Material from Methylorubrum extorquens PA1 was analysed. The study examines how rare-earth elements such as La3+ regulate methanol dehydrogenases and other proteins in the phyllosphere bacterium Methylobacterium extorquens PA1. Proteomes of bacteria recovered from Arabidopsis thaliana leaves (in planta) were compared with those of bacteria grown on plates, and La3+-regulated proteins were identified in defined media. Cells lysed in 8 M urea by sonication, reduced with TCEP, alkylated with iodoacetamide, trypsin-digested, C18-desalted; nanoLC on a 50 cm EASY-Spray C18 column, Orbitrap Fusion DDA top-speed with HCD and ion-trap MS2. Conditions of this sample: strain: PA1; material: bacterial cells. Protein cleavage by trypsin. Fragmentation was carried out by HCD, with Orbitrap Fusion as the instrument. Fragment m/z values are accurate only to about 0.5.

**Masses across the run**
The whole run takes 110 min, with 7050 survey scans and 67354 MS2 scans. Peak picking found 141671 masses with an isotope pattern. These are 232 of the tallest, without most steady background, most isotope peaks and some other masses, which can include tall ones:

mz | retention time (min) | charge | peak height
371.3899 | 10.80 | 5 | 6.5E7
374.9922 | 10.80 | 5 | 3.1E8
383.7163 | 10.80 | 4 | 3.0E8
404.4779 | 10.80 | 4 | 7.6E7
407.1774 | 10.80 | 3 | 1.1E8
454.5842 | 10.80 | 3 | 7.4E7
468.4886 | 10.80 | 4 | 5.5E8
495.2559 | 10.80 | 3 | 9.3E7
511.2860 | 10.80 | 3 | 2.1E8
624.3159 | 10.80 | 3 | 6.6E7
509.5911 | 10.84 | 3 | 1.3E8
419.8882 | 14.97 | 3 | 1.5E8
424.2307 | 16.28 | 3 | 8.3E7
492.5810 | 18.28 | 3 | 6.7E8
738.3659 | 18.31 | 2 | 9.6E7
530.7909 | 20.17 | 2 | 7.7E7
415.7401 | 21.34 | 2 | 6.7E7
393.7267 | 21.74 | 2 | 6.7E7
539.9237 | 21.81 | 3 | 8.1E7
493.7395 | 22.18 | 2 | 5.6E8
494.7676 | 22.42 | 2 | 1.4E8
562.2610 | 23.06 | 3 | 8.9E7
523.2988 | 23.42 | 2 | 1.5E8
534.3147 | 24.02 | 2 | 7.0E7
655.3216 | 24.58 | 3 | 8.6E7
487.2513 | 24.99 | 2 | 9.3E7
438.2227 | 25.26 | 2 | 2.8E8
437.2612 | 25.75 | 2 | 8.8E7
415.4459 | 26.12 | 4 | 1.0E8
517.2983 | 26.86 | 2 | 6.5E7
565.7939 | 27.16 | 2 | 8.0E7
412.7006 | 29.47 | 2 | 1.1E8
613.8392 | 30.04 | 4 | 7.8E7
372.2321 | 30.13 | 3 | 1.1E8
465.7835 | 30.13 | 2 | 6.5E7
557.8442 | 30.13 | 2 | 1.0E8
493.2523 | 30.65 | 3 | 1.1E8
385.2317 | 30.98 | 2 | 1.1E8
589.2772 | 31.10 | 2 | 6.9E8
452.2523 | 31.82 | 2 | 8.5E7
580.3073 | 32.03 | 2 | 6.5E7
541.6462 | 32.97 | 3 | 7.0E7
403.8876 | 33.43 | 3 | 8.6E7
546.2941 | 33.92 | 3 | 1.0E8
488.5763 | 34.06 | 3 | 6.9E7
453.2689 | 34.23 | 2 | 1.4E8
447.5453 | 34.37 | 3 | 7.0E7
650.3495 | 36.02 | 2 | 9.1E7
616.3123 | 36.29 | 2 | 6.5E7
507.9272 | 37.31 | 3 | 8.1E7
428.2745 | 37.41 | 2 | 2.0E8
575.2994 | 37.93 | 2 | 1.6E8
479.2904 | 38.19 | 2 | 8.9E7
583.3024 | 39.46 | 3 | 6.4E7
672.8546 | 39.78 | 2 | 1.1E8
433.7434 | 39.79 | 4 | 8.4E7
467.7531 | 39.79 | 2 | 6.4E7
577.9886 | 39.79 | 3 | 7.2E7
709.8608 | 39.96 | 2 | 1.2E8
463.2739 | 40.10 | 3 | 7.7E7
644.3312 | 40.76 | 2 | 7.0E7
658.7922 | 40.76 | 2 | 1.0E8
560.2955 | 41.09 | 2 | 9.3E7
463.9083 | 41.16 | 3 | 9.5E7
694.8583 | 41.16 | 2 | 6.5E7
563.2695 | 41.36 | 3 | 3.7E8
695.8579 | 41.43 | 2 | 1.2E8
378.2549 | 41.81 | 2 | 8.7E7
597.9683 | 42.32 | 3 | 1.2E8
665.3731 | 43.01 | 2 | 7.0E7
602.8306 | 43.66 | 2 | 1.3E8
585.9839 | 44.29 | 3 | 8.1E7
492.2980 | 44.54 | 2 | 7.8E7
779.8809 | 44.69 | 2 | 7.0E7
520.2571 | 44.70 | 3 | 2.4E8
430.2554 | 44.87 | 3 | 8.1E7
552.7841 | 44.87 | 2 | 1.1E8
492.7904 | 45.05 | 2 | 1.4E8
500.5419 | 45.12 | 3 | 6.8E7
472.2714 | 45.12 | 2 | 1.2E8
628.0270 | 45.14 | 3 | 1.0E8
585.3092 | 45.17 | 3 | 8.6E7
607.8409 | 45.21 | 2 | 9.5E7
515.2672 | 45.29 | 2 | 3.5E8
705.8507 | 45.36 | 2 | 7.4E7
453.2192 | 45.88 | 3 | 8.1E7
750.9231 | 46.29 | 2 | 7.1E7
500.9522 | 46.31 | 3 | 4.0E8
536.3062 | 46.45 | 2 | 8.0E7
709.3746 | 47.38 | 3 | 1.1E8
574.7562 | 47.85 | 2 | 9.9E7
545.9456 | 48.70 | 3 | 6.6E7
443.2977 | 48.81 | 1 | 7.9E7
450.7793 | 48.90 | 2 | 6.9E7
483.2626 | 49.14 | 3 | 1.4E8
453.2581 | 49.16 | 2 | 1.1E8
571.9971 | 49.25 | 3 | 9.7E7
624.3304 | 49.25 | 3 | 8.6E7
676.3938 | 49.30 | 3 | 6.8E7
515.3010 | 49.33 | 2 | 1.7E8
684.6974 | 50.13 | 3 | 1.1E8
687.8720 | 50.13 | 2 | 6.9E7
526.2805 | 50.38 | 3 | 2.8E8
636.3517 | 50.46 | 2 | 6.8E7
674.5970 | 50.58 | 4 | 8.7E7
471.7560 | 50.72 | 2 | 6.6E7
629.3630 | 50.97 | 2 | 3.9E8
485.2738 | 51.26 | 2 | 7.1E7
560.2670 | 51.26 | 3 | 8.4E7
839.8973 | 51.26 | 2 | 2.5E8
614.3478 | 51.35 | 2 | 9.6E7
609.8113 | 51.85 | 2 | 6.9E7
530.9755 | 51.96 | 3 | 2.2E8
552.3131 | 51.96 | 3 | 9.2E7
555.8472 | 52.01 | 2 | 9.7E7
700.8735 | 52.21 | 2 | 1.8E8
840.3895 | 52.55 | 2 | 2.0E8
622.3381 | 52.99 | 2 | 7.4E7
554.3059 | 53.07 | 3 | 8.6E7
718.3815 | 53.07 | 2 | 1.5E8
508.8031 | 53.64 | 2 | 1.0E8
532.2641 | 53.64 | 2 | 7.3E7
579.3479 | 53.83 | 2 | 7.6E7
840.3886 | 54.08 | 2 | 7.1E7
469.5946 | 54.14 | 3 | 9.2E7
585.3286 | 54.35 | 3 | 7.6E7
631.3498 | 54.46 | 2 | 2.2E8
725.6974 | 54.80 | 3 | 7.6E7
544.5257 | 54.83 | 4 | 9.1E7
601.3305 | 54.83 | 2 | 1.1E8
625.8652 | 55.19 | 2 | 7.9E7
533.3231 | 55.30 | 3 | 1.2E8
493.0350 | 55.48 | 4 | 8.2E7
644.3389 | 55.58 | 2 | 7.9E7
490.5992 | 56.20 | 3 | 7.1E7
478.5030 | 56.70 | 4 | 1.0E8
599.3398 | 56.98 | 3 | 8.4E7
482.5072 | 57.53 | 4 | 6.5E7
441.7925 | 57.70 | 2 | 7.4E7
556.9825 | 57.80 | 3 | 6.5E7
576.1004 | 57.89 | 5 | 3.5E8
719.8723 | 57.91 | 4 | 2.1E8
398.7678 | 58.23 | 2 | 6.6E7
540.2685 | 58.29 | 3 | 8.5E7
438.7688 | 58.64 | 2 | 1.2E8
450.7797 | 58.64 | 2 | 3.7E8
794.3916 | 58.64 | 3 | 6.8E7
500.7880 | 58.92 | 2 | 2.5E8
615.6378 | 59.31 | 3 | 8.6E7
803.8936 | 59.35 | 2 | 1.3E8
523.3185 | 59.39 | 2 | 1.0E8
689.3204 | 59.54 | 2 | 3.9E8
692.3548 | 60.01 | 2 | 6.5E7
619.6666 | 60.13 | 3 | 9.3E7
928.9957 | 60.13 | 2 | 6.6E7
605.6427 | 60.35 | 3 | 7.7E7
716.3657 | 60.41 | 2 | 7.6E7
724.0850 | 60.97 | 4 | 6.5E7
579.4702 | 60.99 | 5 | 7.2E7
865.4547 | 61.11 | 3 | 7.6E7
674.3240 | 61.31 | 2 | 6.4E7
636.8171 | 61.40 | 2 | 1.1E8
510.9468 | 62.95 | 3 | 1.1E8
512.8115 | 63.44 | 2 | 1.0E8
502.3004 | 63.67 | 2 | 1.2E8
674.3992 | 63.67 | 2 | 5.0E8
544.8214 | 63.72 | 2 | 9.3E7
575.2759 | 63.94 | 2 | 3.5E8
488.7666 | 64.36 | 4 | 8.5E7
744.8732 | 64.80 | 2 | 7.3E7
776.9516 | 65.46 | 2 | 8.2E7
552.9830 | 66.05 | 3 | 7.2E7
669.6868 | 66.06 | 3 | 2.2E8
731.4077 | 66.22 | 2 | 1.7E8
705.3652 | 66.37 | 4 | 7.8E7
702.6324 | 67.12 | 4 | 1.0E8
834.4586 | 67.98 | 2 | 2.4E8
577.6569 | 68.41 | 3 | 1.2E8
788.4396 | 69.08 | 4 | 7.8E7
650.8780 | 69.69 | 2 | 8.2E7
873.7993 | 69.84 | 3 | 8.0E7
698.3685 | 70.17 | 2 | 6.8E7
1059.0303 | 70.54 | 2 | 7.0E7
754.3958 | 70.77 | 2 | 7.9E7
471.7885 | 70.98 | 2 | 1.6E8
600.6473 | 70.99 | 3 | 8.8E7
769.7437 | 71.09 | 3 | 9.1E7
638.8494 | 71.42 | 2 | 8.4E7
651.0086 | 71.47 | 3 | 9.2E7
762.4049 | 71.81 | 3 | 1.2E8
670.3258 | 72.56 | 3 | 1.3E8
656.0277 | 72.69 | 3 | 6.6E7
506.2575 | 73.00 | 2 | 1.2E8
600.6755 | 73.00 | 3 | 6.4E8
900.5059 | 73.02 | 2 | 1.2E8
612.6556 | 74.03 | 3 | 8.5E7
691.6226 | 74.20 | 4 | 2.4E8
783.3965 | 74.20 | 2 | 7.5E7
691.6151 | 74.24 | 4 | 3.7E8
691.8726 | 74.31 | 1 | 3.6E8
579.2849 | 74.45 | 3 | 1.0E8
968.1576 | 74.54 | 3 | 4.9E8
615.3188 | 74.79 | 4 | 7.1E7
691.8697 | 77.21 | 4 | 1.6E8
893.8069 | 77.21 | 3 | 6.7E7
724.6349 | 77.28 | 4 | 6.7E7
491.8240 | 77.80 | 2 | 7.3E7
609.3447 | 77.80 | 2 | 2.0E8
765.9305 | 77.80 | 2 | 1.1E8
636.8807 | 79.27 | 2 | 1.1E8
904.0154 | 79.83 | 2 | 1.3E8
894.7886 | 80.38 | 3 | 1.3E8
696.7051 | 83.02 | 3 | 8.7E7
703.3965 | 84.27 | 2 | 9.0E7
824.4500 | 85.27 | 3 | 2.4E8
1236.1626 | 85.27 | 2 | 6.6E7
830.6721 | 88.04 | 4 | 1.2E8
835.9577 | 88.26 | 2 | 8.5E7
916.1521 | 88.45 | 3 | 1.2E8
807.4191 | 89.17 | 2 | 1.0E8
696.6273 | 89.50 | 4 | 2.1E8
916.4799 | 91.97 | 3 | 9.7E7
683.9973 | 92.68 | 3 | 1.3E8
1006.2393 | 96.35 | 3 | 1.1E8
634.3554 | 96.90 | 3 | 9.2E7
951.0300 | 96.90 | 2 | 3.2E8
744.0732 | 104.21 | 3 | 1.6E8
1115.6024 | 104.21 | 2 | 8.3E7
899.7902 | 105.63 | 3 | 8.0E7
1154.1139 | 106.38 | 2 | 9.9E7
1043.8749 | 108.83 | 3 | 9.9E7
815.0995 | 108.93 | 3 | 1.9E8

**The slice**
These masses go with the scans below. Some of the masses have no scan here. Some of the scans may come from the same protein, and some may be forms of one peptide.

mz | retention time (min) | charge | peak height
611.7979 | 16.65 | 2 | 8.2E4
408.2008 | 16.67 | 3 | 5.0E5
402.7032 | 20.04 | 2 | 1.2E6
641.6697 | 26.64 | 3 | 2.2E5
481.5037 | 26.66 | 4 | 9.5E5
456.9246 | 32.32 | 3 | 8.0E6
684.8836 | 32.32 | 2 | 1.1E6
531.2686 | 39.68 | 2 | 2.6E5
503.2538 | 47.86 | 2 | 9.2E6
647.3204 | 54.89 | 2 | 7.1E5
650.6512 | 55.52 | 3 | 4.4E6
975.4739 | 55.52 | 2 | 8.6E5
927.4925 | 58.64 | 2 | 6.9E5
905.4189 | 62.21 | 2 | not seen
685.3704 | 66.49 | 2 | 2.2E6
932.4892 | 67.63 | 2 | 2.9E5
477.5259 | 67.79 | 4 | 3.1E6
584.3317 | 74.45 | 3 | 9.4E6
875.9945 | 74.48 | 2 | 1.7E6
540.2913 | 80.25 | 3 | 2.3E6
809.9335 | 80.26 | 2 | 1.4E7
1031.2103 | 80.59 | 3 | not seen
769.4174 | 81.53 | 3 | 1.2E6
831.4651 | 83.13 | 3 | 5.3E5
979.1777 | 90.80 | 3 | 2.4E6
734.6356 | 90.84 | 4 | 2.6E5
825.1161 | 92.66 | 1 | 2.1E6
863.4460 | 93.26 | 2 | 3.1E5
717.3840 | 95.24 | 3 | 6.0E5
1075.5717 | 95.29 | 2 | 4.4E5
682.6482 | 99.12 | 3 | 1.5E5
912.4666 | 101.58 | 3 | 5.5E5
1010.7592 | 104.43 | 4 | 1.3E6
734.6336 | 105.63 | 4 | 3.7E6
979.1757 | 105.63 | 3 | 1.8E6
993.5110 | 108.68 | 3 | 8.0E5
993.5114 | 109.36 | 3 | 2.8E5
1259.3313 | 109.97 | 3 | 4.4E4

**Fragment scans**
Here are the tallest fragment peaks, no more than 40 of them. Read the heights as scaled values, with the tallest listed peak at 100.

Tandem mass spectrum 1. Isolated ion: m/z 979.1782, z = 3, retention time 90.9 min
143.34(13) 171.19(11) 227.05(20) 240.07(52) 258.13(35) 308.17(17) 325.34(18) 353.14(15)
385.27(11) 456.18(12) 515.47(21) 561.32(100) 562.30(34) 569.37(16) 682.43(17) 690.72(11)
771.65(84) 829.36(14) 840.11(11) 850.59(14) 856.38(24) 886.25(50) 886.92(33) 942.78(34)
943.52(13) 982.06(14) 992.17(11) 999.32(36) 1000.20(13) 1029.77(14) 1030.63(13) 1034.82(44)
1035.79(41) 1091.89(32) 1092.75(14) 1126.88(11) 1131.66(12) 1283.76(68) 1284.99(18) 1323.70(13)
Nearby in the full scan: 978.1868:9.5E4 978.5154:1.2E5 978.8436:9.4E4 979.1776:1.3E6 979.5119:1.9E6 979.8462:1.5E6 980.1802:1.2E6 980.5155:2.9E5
Best hit: GISLPESALALLNDPANETPKAGDPAFAR, probability 90%
Ions assigned:
561.32	y5
1029.77	y10
515.47	y10(2+)
771.65	y15(2+)
829.36	y16(2+) +D
886.25	y17(2+) +N
942.78	y18(2+) +L
999.32	y19(2+) +L
1034.82	y20(2+) +A
1126.88	y22(2+) +AL
171.19	b2 +GI
258.13	b3 +S
240.07	b3-H2O
353.14	b4-H2O
850.59	b9-H2O
569.37	a6
562.30	y5 M+1

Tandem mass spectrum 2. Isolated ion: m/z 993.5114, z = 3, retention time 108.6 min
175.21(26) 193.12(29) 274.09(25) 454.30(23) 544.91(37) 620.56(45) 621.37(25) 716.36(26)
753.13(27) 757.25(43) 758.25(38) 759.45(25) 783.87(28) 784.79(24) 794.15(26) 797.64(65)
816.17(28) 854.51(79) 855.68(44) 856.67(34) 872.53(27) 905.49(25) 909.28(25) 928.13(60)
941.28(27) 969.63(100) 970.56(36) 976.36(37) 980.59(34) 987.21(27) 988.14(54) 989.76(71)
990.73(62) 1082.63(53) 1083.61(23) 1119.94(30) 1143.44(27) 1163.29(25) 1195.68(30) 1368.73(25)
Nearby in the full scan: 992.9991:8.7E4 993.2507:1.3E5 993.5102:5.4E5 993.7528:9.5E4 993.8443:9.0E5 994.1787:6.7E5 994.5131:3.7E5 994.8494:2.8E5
Best hit: no reliable match

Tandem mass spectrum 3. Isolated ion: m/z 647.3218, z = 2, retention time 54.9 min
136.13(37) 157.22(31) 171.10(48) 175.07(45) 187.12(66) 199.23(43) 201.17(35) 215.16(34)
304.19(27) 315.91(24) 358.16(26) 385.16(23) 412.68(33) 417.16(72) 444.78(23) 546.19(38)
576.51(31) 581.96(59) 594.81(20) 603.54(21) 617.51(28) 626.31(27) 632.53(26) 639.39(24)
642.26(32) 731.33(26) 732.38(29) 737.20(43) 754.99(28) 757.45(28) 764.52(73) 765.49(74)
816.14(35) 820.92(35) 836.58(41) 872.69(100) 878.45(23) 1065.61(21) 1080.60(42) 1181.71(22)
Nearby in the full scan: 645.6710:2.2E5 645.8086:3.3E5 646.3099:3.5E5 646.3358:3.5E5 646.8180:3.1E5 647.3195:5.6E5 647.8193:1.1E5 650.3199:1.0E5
Best hit: ITDEAFAEIER, probability 99%
Ions assigned:
175.07	y1 +R
304.19	y2 +E
417.16	y3 +I
546.19	y4 +E
617.51	y5 +A
764.52	y6 +F
215.16	b2 +IT
187.12	a2

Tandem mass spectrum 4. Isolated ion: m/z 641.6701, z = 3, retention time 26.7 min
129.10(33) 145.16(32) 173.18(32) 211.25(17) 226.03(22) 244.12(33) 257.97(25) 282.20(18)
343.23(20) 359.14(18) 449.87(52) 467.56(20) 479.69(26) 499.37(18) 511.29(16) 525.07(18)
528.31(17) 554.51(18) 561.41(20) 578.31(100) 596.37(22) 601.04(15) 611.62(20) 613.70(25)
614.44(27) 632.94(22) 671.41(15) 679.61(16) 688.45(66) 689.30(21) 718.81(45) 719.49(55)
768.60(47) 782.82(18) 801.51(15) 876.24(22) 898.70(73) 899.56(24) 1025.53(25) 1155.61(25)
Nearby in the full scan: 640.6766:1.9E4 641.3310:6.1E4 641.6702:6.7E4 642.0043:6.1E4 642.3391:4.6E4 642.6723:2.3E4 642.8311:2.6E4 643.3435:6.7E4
Best hit: TAADKPLAPC[Carbamidomethyl]PIC[Carbamidomethyl]GKPAR, probability 99%
Ions assigned:
343.23	y3 +PAR
528.31	y5 +GK
688.45	y6 +C[Carbamidomethyl]
801.51	y7 +I
898.70	y8 +P
449.87	y8(2+)
1155.61	y10 +PC[Carbamidomethyl]
578.31	y10(2+)
613.70	y11(2+) +A
718.81	y13(2+) +PL
479.69	y13(3+)
876.24	y16(2+) +ADK
173.18	b2 +TA
244.12	b3 +A
359.14	b4 +D
768.60	b8
1025.53	b10 +PC[Carbamidomethyl]
511.29	y5-NH3
671.41	y6-NH3
145.16	a2
782.82	y14(2+) or b15-NH3(2+)
689.30	y6 M+1
899.56	y8 M+1

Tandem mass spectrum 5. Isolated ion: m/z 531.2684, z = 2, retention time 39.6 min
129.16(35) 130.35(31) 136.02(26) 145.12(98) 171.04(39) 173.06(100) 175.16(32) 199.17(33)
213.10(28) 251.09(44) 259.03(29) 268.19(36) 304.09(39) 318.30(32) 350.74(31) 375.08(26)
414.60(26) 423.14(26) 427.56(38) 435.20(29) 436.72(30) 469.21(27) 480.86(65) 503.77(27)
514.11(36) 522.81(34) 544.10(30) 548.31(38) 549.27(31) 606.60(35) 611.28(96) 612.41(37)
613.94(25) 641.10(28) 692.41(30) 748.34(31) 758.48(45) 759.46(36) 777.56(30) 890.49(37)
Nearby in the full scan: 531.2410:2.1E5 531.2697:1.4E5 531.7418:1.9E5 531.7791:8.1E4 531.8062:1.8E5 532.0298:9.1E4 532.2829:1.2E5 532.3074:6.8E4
Best hit: TPDTVLMER, probability 99%
Ions assigned:
175.16	y1 +R
304.09	y2 +E
435.20	y3 +M
548.31	y4 +L
748.34	y6 +TV
375.08	y6(2+)
480.86	y8(2+) +PD
199.17	b2 +TP
514.11	b5 +DTV
758.48	b7 +LM
171.04	a2

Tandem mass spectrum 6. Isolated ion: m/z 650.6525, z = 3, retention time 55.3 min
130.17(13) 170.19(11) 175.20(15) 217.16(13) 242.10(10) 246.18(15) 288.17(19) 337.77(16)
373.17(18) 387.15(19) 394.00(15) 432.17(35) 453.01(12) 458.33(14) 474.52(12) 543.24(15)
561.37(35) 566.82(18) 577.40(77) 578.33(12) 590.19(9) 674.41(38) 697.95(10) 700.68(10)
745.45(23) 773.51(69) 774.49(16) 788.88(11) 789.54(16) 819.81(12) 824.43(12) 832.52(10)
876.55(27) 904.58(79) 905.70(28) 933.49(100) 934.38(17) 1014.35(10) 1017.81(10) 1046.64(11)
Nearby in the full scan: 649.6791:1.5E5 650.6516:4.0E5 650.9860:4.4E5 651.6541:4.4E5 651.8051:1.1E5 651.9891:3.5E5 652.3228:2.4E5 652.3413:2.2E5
Best hit: RAGYEPVMLGSDLEGEAR, probability 99%
Ions assigned:
175.20	y1 +R
246.18	y2 +A
432.17	y4 +GE
561.37	y5 +E
789.54	y7 +DL
933.49	y9 +GS
1046.64	y10 +L
577.40	b5
773.51	b7 +PV
904.58	b8 +M
453.01	b8(2+)
788.88	b15(2+)
458.33	y9-H2O(2+)
745.45	a7
337.77	b6(2+) or y6(2+)
674.41	y6 or b6
876.55	y8 or a8
578.33	b5 M+1
774.49	b7 M+1
905.70	b8 M+1
934.38	y9 M+1

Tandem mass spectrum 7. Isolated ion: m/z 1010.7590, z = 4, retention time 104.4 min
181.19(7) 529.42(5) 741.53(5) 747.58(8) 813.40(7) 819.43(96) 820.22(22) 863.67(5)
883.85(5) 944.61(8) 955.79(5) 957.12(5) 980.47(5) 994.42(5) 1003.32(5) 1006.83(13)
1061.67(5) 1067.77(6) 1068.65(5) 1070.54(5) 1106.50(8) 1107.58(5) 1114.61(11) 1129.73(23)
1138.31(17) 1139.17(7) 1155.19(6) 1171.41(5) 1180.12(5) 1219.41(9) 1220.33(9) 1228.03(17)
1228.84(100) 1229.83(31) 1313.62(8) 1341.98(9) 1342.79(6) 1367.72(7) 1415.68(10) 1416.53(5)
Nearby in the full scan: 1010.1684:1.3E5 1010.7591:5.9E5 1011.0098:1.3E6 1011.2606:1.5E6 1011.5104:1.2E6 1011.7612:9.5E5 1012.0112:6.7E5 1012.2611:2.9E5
Best hit: unassigned

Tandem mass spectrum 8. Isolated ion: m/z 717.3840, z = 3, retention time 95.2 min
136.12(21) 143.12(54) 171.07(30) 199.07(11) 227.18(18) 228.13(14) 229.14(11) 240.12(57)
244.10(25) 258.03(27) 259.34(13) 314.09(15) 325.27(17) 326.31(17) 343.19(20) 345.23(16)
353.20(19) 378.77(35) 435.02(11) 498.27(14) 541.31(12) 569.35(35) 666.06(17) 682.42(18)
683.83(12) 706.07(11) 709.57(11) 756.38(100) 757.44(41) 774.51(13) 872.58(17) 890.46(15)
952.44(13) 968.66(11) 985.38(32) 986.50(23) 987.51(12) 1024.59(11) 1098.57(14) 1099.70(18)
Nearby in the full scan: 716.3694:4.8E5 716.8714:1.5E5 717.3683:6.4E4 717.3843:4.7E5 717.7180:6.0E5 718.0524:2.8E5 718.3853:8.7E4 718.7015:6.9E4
Relative to scan 1, the neutral mass is about 785.38 Da lighter. Shared peaks include that scan's b2 and b3. Moved by the same mass, divided by the ion's charge: scan 1's y10 to 244.10 (y2 here), y15(2+) to 378.77 (y7(2+) here).
Best hit: GISLPESALALLNDPANETPK, probability 90%
Ions assigned:
244.10	y2 +PK
345.23	y3 +T
756.38	y7
378.77	y7(2+)
985.38	y9 +ND
1098.57	y10 +L
890.46	y17(2+)
171.07	b2 +GI
258.03	b3 +S
227.18	y2-NH3
240.12	b3-H2O
353.20	b4-H2O
143.12	a2
343.19	a4
757.44	y7 M+1
986.50	y9 M+1

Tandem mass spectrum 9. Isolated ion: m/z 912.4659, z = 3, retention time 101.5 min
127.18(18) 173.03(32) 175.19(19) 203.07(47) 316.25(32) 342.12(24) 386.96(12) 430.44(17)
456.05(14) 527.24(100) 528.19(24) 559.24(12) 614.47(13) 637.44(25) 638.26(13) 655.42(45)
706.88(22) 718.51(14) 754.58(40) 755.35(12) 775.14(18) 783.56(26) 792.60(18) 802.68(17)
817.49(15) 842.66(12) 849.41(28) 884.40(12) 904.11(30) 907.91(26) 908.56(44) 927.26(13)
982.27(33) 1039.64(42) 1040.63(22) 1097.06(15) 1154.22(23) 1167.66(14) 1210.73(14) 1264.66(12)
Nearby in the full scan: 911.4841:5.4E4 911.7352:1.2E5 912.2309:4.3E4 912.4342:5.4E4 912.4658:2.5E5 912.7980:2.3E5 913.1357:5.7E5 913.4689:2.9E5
Best hit: AMLLDNDSTRFFATIGDLVQPGPTR, probability 99%
Ions assigned:
175.19	y1 +R
430.44	y4 +GPT
527.24	y5 +P
655.42	y6 +Q
754.58	y7 +V
1039.64	y10 +GDL
982.27	y18(2+)
1210.73	y22(2+)
203.07	b2 +AM
316.25	b3 +L
559.24	b10(2+)
1264.66	b11 +F
792.60	b14(2+) +FAT
637.44	y6-H2O
783.56	b14-H2O(2+)
849.41	b15(2+) or y8-H2O
528.19	y5 M+1
638.26	y6-H2O M+1
1040.63	y10 M+1

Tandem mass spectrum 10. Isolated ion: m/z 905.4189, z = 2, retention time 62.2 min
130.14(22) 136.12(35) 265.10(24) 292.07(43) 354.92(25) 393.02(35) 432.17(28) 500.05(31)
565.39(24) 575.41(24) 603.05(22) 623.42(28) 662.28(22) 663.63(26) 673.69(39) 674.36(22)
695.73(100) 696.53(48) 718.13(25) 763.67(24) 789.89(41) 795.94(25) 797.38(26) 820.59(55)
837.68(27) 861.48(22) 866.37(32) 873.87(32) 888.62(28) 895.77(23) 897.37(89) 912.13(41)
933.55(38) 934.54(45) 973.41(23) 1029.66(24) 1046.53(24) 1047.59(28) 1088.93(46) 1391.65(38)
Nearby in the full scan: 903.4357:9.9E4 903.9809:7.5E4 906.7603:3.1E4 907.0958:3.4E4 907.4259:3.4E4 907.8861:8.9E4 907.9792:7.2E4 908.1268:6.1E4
Against scan 6, the neutral mass is about 140.11 Da lighter. Recurring here: that scan's y4, y9 and y10.
Best hit: AGYEPVM[Oxidation]LGSDLEGEAR, probability 90%
Ions assigned:
432.17	y4
674.36	y6 +LE
933.55	y9 +GSD
1046.53	y10 +L
695.73	y13(2+) +PVM[Oxidation]
292.07	b3 +AGY
934.54	b9
1029.66	y10-NH3
897.37	parent-NH3(2+)
136.12	imm Y

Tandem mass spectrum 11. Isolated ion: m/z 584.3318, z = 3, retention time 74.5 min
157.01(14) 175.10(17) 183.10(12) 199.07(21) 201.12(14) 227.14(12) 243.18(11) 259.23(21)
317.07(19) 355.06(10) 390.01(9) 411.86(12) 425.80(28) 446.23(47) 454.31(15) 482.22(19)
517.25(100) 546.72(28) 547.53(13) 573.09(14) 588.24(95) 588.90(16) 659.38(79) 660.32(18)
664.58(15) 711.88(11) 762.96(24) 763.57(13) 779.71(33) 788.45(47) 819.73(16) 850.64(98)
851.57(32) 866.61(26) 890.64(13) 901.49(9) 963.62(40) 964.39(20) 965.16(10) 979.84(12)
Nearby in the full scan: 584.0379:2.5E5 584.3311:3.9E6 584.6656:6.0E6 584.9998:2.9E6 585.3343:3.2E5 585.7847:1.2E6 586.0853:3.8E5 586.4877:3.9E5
Best hit: IIARPIDALEAAAEAAR, probability 99%
Ions assigned:
175.10	y1 +R
317.07	y3 +AA
446.23	y4 +E
517.25	y5 +A
259.23	y5(2+)
588.24	y6 +A
659.38	y7 +A
788.45	y8 +E
901.49	y9 +L
762.96	y15(2+)
819.73	y16(2+) +I
227.14	b2 +II
454.31	b4 +AR
664.58	b6 +PI
850.64	b8 +DA
425.80	b8(2+)
963.62	b9 +L
482.22	b9(2+)
546.72	b10(2+) or y16(3+)
660.32	y7 M+1
851.57	b8 M+1

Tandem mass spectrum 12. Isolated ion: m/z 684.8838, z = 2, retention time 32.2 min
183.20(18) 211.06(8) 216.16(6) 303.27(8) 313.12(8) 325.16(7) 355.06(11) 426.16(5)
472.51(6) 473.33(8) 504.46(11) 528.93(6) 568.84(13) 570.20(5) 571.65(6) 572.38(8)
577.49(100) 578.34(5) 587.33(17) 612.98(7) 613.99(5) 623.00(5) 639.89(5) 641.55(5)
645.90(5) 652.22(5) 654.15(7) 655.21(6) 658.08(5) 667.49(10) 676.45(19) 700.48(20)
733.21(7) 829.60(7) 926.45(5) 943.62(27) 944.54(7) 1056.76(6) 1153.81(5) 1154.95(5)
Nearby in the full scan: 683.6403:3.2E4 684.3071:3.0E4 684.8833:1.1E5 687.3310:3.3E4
Best hit: SGAPINEINAVRK, probability 99%
Ions assigned:
303.27	y2 +RK
473.33	y4 +AV
587.33	y5 +N
700.48	y6 +I
829.60	y7 +E
943.62	y8 +N
472.51	y8(2+)
1056.76	y9 +I
528.93	y9(2+)
1153.81	y10 +P
577.49	y10(2+)
612.98	y11(2+) +A
641.55	y12(2+) +G
216.16	b3 +SGA
313.12	b4 +P
426.16	b5 +I
926.45	y8-NH3
944.54	y8 M+1

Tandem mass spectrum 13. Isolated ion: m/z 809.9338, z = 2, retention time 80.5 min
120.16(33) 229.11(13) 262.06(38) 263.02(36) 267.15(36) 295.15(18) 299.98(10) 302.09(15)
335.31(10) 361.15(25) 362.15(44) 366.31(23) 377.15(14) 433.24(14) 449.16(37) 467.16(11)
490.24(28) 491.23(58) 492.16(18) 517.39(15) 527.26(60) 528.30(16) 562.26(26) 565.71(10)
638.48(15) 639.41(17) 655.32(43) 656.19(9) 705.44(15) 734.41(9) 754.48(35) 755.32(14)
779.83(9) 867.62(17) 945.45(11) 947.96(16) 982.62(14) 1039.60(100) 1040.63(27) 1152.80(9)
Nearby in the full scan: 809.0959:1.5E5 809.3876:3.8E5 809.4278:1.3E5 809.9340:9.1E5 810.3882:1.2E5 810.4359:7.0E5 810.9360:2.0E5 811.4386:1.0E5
Compared with scan 9, this peptide measures about 1116.52 Da lighter. The peaks in common include that scan's y5, y6, y7 and y10.
Best hit: FFATIGDLVQPGPTR, probability 99%
Ions assigned:
527.26	y5
655.32	y6 +Q
754.48	y7 +V
867.62	y8 +L
982.62	y9 +D
1039.60	y10 +G
1152.80	y11 +I
295.15	b2 +FF
366.31	b3 +A
467.16	b4 +T
638.48	y6-NH3
449.16	b4-H2O
562.26	b5-H2O
734.41	b7-H2O
267.15	a2
528.30	y5 M+1
656.19	y6 M+1
755.32	y7 M+1
1040.63	y10 M+1

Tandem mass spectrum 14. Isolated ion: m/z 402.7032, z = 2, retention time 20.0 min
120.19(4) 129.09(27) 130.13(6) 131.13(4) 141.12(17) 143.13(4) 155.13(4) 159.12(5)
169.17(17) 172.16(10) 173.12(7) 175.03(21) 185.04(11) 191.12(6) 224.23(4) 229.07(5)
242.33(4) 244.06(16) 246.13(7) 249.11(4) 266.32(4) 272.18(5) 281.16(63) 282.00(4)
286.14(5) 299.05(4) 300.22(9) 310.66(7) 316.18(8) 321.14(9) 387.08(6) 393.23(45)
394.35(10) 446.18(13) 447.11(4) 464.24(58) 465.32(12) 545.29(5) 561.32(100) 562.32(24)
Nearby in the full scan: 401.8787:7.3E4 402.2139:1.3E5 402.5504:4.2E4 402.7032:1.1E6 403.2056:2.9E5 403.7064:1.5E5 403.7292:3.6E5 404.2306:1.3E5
Best hit: AGDPAFAR, probability 99%
Ions assigned:
175.03	y1 +R
246.13	y2 +A
393.23	y3 +F
464.24	y4 +A
561.32	y5 +P
281.16	y5(2+)
129.09	b2 +AG
244.06	b3 +D
229.07	y2-NH3
446.18	y4-H2O
120.19	imm F
394.35	y3 M+1
447.11	y4-H2O M+1
465.32	y4 M+1
562.32	y5 M+1

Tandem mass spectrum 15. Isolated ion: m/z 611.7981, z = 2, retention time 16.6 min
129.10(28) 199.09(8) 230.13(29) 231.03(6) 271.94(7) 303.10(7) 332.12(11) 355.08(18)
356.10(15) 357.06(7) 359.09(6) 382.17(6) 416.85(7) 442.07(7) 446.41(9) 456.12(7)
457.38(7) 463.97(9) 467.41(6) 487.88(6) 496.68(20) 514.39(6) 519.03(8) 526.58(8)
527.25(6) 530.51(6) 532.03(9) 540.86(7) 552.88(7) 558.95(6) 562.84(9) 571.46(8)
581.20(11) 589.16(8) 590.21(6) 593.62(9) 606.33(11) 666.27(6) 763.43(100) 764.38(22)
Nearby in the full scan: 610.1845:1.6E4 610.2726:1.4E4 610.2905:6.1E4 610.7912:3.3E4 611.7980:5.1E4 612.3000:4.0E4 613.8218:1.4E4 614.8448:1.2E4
Best hit: TETKPFC[Carbamidomethyl]SPR, probability 99%
Ions assigned:
359.09	y3 +SPR
519.03	y4 +C[Carbamidomethyl]
666.27	y5 +F
763.43	y6 +P
382.17	y6(2+)
446.41	y7(2+) +K
496.68	y8(2+) +T
332.12	b3 +TET
442.07	b4-H2O
764.38	y6 M+1

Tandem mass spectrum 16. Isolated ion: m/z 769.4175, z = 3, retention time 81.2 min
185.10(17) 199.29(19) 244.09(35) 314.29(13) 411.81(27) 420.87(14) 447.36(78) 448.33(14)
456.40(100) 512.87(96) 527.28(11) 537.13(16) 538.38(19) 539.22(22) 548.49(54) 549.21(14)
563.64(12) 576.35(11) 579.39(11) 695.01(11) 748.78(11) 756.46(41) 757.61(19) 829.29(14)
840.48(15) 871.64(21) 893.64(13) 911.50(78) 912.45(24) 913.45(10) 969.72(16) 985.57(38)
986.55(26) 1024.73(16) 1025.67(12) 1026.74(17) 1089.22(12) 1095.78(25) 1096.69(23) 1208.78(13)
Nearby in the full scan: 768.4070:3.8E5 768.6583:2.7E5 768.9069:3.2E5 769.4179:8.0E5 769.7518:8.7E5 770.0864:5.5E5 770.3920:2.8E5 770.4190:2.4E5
Relative to scan 8, the neutral mass is about 156.10 Da heavier. The peaks in common include that scan's y2, y7 and y9.
Best hit: RGISLPESALALLNDPANETPK, probability 90%
Ions assigned:
244.09	y2 +PK
756.46	y7
871.64	y8 +D
985.57	y9 +N
527.28	b5
840.48	b8 +PES
420.87	b8(2+)
911.50	b9 +A
456.40	b9(2+)
1024.73	b10 +L
512.87	b10(2+)
1095.78	b11 +A
548.49	b11(2+)
1208.78	b12 +L
893.64	b9-H2O
757.61	y7 M+1
912.45	b9 M+1
986.55	y9 M+1
1025.67	b10 M+1

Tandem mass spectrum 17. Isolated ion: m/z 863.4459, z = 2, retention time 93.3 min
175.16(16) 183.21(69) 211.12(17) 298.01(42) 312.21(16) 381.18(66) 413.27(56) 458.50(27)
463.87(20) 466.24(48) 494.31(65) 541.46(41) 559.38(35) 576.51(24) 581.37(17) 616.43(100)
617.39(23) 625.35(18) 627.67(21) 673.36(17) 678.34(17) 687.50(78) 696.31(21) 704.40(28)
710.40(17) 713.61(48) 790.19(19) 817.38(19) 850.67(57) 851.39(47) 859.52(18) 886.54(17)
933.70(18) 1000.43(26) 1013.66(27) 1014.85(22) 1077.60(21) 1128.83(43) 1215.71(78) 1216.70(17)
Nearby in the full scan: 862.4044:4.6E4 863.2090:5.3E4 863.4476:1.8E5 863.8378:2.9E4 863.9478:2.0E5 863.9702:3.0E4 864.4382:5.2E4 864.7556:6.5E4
Best hit: QTAPLSDYYAGTGLLR, probability 99%
Ions assigned:
175.16	y1 +R
458.50	y4 +GLL
559.38	y5 +T
616.43	y6 +G
687.50	y7 +A
850.67	y8 +Y
1013.66	y9 +Y
1128.83	y10 +D
1215.71	y11 +S
381.18	b4-NH3
494.31	b5-NH3
581.37	b6-NH3
696.31	b7-NH3
859.52	b8-NH3
713.61	b7 or y13(2+)
617.39	y6 M+1
1014.85	y9 M+1
1216.70	y11 M+1

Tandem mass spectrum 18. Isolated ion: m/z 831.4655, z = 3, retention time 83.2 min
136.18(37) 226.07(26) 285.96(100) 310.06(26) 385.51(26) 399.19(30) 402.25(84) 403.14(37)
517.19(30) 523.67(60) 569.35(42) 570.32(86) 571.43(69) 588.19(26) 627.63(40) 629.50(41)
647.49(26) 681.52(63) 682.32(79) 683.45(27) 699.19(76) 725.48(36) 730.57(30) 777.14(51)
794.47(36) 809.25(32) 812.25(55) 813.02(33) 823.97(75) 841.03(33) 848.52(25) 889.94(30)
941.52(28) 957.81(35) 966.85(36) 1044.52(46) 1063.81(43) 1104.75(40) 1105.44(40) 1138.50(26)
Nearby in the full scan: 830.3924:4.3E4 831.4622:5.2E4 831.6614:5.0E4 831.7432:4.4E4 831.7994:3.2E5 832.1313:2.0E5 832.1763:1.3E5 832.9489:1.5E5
Best hit: GDILAVRPGPVVTLYELEPAPGTK, probability 90%
Ions assigned:
402.25	y4
570.32	y6 +PA
699.19	y7 +E
812.25	y8 +L
941.52	y9 +E
399.19	b4
569.35	b6 +AV
725.48	b7 +R
588.19	b12(2+)
841.03	b16(2+)
730.57	y21-H2O(3+)
285.96	b3 or y6(2+)
136.18	imm Y

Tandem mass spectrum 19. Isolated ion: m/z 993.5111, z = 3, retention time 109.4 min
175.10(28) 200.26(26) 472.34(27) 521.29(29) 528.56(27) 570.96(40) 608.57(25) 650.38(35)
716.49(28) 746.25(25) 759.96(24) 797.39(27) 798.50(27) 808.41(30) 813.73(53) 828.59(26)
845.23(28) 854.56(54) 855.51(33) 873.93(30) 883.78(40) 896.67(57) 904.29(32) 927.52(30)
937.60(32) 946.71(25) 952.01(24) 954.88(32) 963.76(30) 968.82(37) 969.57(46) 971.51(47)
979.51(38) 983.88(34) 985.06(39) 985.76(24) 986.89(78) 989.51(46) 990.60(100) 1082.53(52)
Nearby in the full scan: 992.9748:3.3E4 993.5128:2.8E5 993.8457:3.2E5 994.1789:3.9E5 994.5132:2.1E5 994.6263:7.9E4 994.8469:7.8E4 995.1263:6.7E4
Best hit: [Carbamyl]-KIDGMKPIDVVTGDVTALLDGFRETASS, probability 30% or KIDGMK[Carbamyl]PIDVVTGDVTALLDGFRETASS, probability 5%
Ions assigned (best match):
650.38	y6
797.39	y7 +F
854.56	y8 +G
969.57	y9 +D
1082.53	y10 +L
716.49	b6
813.73	b7 +P
521.29	b9(2+) +ID
570.96	b10(2+) +V
175.10	y2-H2O
883.78	b17-H2O(2+)
855.51	y8 M+1

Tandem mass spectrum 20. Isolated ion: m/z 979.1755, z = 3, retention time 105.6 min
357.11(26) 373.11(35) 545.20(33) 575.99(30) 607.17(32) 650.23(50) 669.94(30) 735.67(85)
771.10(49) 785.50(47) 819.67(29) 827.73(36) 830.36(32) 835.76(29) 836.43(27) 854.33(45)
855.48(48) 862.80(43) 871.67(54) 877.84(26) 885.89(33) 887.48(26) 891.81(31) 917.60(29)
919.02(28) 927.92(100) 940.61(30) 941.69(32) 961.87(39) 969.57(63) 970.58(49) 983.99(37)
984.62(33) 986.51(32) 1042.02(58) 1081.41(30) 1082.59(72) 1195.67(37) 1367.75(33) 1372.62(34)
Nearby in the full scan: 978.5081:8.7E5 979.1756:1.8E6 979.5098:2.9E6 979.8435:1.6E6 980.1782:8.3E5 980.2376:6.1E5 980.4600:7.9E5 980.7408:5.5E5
Best hit: KIDGMKPIDVVTGDVTALLDGFRETASS, probability 90%
Ions assigned:
650.23	y6
854.33	y8 +GF
1082.59	y10 +LD
1195.67	y11 +L
1367.75	y13 +TA
819.67	y16(2+) +GDV
357.11	b3 +KID
545.20	b5 +GM
735.67	b14(2+)
835.76	b16(2+) +VT
927.92	b18(2+) +AL
983.99	b19(2+) +L
1042.02	b20(2+) +D
891.81	b25(3+)
1372.62	b26(2+) +A
836.43	y8-H2O
969.57	y9 or y19(2+)

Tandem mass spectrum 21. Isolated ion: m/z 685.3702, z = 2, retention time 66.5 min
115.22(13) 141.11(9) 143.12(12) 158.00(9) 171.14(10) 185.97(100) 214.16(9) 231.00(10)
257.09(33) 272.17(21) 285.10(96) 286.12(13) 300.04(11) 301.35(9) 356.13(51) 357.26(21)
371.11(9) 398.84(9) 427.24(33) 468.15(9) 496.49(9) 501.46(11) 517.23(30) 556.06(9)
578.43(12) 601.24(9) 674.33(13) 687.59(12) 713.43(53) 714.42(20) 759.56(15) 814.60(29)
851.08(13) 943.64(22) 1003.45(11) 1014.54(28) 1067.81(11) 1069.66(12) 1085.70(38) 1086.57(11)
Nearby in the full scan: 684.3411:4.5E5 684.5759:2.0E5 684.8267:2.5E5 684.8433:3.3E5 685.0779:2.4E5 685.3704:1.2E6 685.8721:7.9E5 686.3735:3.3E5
Best hit: [Carbamyl]-AAVAAETPVGLEAK, probability 90%
Ions assigned:
517.23	y5
713.43	y7 +PV
814.60	y8 +T
943.64	y9 +E
1014.54	y10 +A
1085.70	y11 +A
115.22	b1 +[Carbamyl]-A
185.97	b2 +A
285.10	b3 +V
356.13	b4 +A
427.24	b5 +A
556.06	b6 +E
158.00	a2
257.09	a3
714.42	y7 M+1
1086.57	y11 M+1

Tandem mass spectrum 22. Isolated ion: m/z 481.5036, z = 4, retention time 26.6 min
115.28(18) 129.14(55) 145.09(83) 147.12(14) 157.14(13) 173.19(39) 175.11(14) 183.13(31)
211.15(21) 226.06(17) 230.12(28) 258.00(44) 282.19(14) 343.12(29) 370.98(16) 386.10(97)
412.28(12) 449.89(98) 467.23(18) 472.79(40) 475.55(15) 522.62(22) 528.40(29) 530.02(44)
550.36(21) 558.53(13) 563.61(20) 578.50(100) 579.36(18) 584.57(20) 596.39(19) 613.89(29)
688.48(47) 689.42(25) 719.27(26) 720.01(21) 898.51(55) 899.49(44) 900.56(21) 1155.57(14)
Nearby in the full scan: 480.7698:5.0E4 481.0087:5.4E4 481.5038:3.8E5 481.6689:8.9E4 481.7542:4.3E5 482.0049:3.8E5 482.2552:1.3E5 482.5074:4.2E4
Same neutral mass as scan 4, in a different charge state and at about the same time. Recurring here: scan 4's y5, y6, y8, y8(2+), y10, y10(2+), y11(2+) and y13(2+).
Best hit: TAADKPLAPC[Carbamidomethyl]PIC[Carbamidomethyl]GKPAR, probability 99%
Ions assigned:
175.11	y1 +R
343.12	y3 +PA
528.40	y5 +GK
688.48	y6 +C[Carbamidomethyl]
898.51	y8 +PI
449.89	y8(2+)
530.02	y9(2+) +C[Carbamidomethyl]
1155.57	y10 +P
578.50	y10(2+)
386.10	y10(3+)
613.89	y11(2+) +A
719.27	y13(2+) +PL
522.62	y14(3+) +K
173.19	b2 +TA
157.14	y1-H2O
226.06	b3-H2O
145.09	a2
584.57	b6 or y16(3+)
689.42	y6 M+1

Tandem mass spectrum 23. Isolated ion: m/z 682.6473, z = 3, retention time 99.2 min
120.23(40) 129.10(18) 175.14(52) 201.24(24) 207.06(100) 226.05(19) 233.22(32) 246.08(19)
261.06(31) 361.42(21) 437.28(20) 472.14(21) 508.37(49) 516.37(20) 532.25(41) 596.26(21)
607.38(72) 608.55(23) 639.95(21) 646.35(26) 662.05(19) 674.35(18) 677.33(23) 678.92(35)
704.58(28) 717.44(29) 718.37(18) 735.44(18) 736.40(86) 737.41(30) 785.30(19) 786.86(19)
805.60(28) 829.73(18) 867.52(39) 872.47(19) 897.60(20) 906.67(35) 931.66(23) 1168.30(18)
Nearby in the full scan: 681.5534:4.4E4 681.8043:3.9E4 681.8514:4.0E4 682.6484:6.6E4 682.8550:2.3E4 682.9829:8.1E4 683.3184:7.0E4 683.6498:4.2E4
Best hit: SFDTDKALDDAMEVFWR, probability 99%
Ions assigned:
175.14	y1 +R
361.42	y2 +W
508.37	y3 +F
607.38	y4 +V
736.40	y5 +E
867.52	y6 +M
906.67	y15(2+)
897.60	y15-H2O(2+)
207.06	a2
120.23	imm F
608.55	y4 M+1
737.41	y5 M+1

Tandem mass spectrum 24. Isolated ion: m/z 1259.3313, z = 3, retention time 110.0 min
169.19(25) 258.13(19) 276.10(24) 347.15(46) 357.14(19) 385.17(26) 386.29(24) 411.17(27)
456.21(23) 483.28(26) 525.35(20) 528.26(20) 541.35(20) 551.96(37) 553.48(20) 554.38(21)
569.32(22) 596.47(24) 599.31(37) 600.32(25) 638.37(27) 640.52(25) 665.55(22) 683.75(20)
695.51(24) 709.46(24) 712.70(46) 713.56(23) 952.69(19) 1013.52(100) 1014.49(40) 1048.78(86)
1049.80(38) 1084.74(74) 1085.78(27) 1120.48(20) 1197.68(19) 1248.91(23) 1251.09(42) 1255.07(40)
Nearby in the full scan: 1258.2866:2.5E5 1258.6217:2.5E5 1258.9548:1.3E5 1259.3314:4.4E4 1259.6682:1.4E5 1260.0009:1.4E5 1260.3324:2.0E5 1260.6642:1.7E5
Best hit: EALALAASAGPEDEVLVLLSGGGSANWIAPAGNLTLAEK, probability 45% or EALAIAASAGPEDEVLVLLSGGGSANWIAPAGNLTLAEK, probability 45%
Ions assigned (best match):
276.10	y2 +EK
347.15	y3 +A
1013.52	y10
1084.74	y11 +A
1197.68	y12 +I
599.31	y12(2+)
1120.48	y23(2+)
385.17	b4
569.32	b6 +LA
258.13	y2-H2O
357.14	a4
541.35	b12(2+) or a6
1014.49	y10 M+1
1085.78	y11 M+1

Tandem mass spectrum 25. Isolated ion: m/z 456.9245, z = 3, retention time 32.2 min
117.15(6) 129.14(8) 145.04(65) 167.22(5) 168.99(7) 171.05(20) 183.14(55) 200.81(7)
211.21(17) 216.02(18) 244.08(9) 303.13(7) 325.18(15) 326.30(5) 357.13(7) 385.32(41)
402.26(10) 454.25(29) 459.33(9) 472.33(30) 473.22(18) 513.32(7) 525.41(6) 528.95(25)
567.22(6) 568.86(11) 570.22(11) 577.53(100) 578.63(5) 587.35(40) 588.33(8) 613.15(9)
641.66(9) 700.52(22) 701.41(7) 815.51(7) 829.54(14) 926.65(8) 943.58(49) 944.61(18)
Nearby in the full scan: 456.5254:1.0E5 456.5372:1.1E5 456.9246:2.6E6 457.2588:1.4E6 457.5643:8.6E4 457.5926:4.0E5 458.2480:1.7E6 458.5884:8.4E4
The same neutral mass as scan 12, at another charge and at about the same time. Shared peaks include scan 12's y6, y7, y8, y8(2+), y9(2+), y10(2+), y11(2+) and y12(2+).
Best hit: SGAPINEINAVRK, probability 99%
Ions assigned:
303.13	y2 +RK
402.26	y3 +V
587.35	y5 +NA
700.52	y6 +I
829.54	y7 +E
943.58	y8 +N
472.33	y8(2+)
528.95	y9(2+) +I
577.53	y10(2+) +P
385.32	y10(3+)
613.15	y11(2+) +A
641.66	y12(2+) +G
145.04	b2 +SG
216.02	b3 +A
129.14	y1-H2O
570.22	y5-NH3
117.15	a2
588.33	y5 M+1
701.41	y6 M+1
944.61	y8 M+1

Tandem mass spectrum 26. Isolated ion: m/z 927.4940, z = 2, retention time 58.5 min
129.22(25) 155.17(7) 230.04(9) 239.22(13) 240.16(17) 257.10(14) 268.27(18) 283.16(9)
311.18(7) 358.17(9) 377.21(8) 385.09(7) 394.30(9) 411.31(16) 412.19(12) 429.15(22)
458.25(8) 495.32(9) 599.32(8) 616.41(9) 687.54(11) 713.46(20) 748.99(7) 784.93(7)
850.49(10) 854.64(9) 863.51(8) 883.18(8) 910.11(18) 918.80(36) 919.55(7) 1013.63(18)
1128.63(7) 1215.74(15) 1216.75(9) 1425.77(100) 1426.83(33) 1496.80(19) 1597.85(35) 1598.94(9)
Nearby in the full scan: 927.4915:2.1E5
Compared with scan 17, this peptide measures about 128.10 Da heavier. The peaks in common include scan 17's y4, y6, y7, y8, y9, y10 and y11.
Best hit: KQTAPLSDYYAGTGLLR, probability 99%
Ions assigned:
458.25	y4
616.41	y6 +GT
687.54	y7 +A
850.49	y8 +Y
1013.63	y9 +Y
1128.63	y10 +D
1215.74	y11 +S
1425.77	y13 +PL
713.46	y13(2+)
1496.80	y14 +A
748.99	y14(2+)
1597.85	y15 +T
863.51	y16(2+) +Q
257.10	b2 +KQ
358.17	b3 +T
429.15	b4 +A
854.64	y16-H2O(2+)
239.22	b2-H2O
240.16	b2-NH3
411.31	b4-H2O
918.80	parent-H2O(2+)
1216.75	y11 M+1
1426.83	y13 M+1
1598.94	y15 M+1

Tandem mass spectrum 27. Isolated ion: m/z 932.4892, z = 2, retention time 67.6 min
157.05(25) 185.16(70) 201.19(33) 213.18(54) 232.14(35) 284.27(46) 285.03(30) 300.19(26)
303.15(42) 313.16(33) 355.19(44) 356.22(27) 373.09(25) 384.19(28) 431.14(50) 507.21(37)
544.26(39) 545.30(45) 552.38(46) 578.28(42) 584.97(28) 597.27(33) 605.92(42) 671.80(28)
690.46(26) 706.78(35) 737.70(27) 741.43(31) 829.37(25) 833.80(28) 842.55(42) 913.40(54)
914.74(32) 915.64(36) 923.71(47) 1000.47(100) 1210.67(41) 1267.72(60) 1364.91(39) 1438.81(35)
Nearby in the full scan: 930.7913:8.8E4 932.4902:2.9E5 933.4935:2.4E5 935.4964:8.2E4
Best hit: IVAAAGNGPLSATYAGFAGR, probability 99%
Ions assigned:
232.14	y2 +GR
303.15	y3 +A
507.21	y5 +GF
578.28	y6 +A
741.43	y7 +Y
842.55	y8 +T
913.40	y9 +A
1000.47	y10 +S
1210.67	y12 +PL
605.92	y12(2+)
1267.72	y13 +G
1438.81	y15 +GN
213.18	b2 +IV
284.27	b3 +A
355.19	b4 +A
597.27	b7 +AGN
157.05	y1-H2O
185.16	a2
923.71	parent-H2O(2+)

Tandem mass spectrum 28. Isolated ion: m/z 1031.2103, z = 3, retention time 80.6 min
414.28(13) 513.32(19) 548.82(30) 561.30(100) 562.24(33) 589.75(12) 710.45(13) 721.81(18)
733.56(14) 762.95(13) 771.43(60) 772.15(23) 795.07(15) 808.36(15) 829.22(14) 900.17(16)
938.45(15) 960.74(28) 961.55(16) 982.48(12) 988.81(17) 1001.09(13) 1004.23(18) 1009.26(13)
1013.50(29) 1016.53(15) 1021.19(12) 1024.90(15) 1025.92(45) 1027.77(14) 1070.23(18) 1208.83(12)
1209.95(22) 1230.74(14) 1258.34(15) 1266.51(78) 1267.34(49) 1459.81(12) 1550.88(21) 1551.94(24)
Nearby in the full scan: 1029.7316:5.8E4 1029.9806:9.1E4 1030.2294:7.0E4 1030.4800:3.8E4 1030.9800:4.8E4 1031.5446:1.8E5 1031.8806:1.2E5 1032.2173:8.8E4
Relative to scan 1, this peptide measures about 156.10 Da heavier. Recurring here: scan 1's y5, y15(2+) and y16(2+). Moved by the same mass: scan 1's b3 to 414.28 (b4 here).
Best hit: RGISLPESALALLNDPANETPKAGDPAFAR, probability 60%
Ions assigned:
561.30	y5
733.56	y7 +GD
771.43	y15(2+)
829.22	y16(2+) +D
414.28	b4
1550.88	b15
1266.51	b25(2+)
1208.83	b24(2+) or b12
562.24	y5 M+1
1551.94	b15 M+1

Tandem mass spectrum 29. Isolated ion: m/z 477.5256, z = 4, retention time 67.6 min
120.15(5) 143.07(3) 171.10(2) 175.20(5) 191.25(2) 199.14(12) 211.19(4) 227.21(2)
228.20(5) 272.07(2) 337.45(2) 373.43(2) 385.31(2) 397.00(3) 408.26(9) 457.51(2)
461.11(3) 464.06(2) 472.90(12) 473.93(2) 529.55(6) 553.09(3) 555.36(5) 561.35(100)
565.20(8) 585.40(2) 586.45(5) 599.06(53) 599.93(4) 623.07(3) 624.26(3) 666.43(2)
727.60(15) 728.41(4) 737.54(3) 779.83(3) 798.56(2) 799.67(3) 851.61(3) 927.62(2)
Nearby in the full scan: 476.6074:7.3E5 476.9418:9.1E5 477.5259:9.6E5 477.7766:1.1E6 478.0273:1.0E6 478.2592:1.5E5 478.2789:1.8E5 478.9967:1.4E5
Relative to scan 11, the neutral mass is about 156.10 Da heavier. Recurring here: that scan's b2 and y1. Moved by the same mass, divided by the ion's charge: scan 11's y5(2+) to 337.45 (y6(2+) here).
Best hit: IIARPIDALEAAAEAARR, probability 99%
Ions assigned:
175.20	y1 +R
337.45	y6(2+)
408.26	y8(2+) +AA
472.90	y9(2+) +E
529.55	y10(2+) +L
565.20	y11(2+) +A
727.60	y14(2+) +PID
561.35	y16(3+) +AR
599.06	y17(3+) +I
227.21	b2 +II
385.31	y3-NH3
585.40	y5-NH3
798.56	y8-NH3
199.14	a2

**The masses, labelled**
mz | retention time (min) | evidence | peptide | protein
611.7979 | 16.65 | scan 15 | TETKPFC[Carbamidomethyl]SPR | yacG
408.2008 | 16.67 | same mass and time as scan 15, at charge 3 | TETKPFC[Carbamidomethyl]SPR | yacG
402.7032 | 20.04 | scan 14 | AGDPAFAR | Glycerate kinase (A0AAX3WA75)
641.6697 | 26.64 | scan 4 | TAADKPLAPC[Carbamidomethyl]PIC[Carbamidomethyl]GKPAR | yacG
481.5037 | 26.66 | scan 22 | TAADKPLAPC[Carbamidomethyl]PIC[Carbamidomethyl]GKPAR | yacG
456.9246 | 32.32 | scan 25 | SGAPINEINAVRK | Glycerate kinase (A0AAX3WA75)
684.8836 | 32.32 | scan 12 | SGAPINEINAVRK | Glycerate kinase (A0AAX3WA75)
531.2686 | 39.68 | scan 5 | TPDTVLMER | Cell divisionFtsK/SpoIIIE (B7KN63)
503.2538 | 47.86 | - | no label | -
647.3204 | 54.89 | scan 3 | ITDEAFAEIER | Putative transcriptional regulator, GntR family (A0A2N9AKM1)
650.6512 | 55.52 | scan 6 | RAGYEPVMLGSDLEGEAR | Glycerate kinase (A0AAX3WA75)
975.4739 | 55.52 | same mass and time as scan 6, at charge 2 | RAGYEPVMLGSDLEGEAR | Glycerate kinase (A0AAX3WA75)
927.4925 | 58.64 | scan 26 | KQTAPLSDYYAGTGLLR | adk
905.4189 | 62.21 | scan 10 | AGYEPVM[Oxidation]LGSDLEGEAR | Glycerate kinase (A0AAX3WA75)
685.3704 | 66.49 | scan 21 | [Carbamyl]-AAVAAETPVGLEAK | adk
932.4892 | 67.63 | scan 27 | IVAAAGNGPLSATYAGFAGR | Putative transcriptional regulator, GntR family (A0A2N9AKM1)
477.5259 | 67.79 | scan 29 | IIARPIDALEAAAEAARR | Glycerate kinase (A0AAX3WA75)
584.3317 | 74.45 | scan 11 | IIARPIDALEAAAEAAR | Glycerate kinase (A0AAX3WA75)
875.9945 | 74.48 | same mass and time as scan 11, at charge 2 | IIARPIDALEAAAEAAR | Glycerate kinase (A0AAX3WA75)
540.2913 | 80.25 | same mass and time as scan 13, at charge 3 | FFATIGDLVQPGPTR | Glycerate kinase (A0AAX3WA75)
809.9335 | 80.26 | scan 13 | FFATIGDLVQPGPTR | Glycerate kinase (A0AAX3WA75)
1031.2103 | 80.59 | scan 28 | RGISLPESALALLNDPANETPKAGDPAFAR (uncertain) | Glycerate kinase (A0AAX3WA75), if the peptide is right
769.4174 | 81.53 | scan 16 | RGISLPESALALLNDPANETPK | Glycerate kinase (A0AAX3WA75)
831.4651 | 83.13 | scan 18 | GDILAVRPGPVVTLYELEPAPGTK | Cell divisionFtsK/SpoIIIE (B7KN63)
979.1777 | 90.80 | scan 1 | GISLPESALALLNDPANETPKAGDPAFAR | Glycerate kinase (A0AAX3WA75)
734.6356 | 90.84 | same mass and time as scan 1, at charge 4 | GISLPESALALLNDPANETPKAGDPAFAR | Glycerate kinase (A0AAX3WA75)
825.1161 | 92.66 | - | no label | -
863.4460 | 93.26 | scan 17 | QTAPLSDYYAGTGLLR | adk
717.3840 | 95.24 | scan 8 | GISLPESALALLNDPANETPK | Glycerate kinase (A0AAX3WA75)
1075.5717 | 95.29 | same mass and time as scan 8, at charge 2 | GISLPESALALLNDPANETPK | Glycerate kinase (A0AAX3WA75)
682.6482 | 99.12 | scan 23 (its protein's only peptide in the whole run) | SFDTDKALDDAMEVFWR | TetR/AcrR family transcriptional regulator (A0AAX3WG54) (rests on one peptide)
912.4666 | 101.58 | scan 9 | AMLLDNDSTRFFATIGDLVQPGPTR | Glycerate kinase (A0AAX3WA75)
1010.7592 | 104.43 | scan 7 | no label | -
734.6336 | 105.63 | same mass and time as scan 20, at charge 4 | KIDGMKPIDVVTGDVTALLDGFRETASS | adk
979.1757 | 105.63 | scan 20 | KIDGMKPIDVVTGDVTALLDGFRETASS | adk
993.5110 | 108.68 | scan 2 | no label | -
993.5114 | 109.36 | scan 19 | [Carbamyl]-KIDGMKPIDVVTGDVTALLDGFRETASS (only a guess) | adk, if the peptide is right
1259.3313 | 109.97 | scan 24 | EALALAASAGPEDEVLVLLSGGGSANWIAPAGNLTLAEK (I or L uncertain) | Glycerate kinase (A0AAX3WA75)

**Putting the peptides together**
- Scans 1, 6, 8, 9, 10, 11, 12, 13, 14, 16, 24, 25 and 29: 12 peptides of Glycerate kinase (KEC54_15440, A0AAX3WA75, Methylorubrum extorquens). These scans cover residues 115-153, 163-175, 233-262, 267-301 and 401-425 of its 437 residues. Scan 28 may belong here too.
- Scans 3 and 27: 2 peptides of Putative transcriptional regulator, GntR family (TK0001_1241, A0A2N9AKM1, Methylorubrum extorquens). These scans cover residues 48-58 and 86-105 of its 178 residues.
- Scans 4, 15 and 22: 2 peptides of DNA gyrase inhibitor YacG (yacG, A9W613, Methylorubrum extorquens). These scans cover residues 8-35 of its 72 residues.
- Scans 5 and 18: 2 peptides of Cell divisionFtsK/SpoIIIE (Mchl_4404, B7KN63, Methylorubrum extorquens). These scans cover residues 157-165 and 595-618 of its 1091 residues.
- Scans 17, 20, 21 and 26: 4 peptides of Adenylate kinase (adk, A9W4R9, Methylorubrum extorquens). These scans cover residues 37-50 and 156-200 of its 200 residues. Scan 19 may belong here too.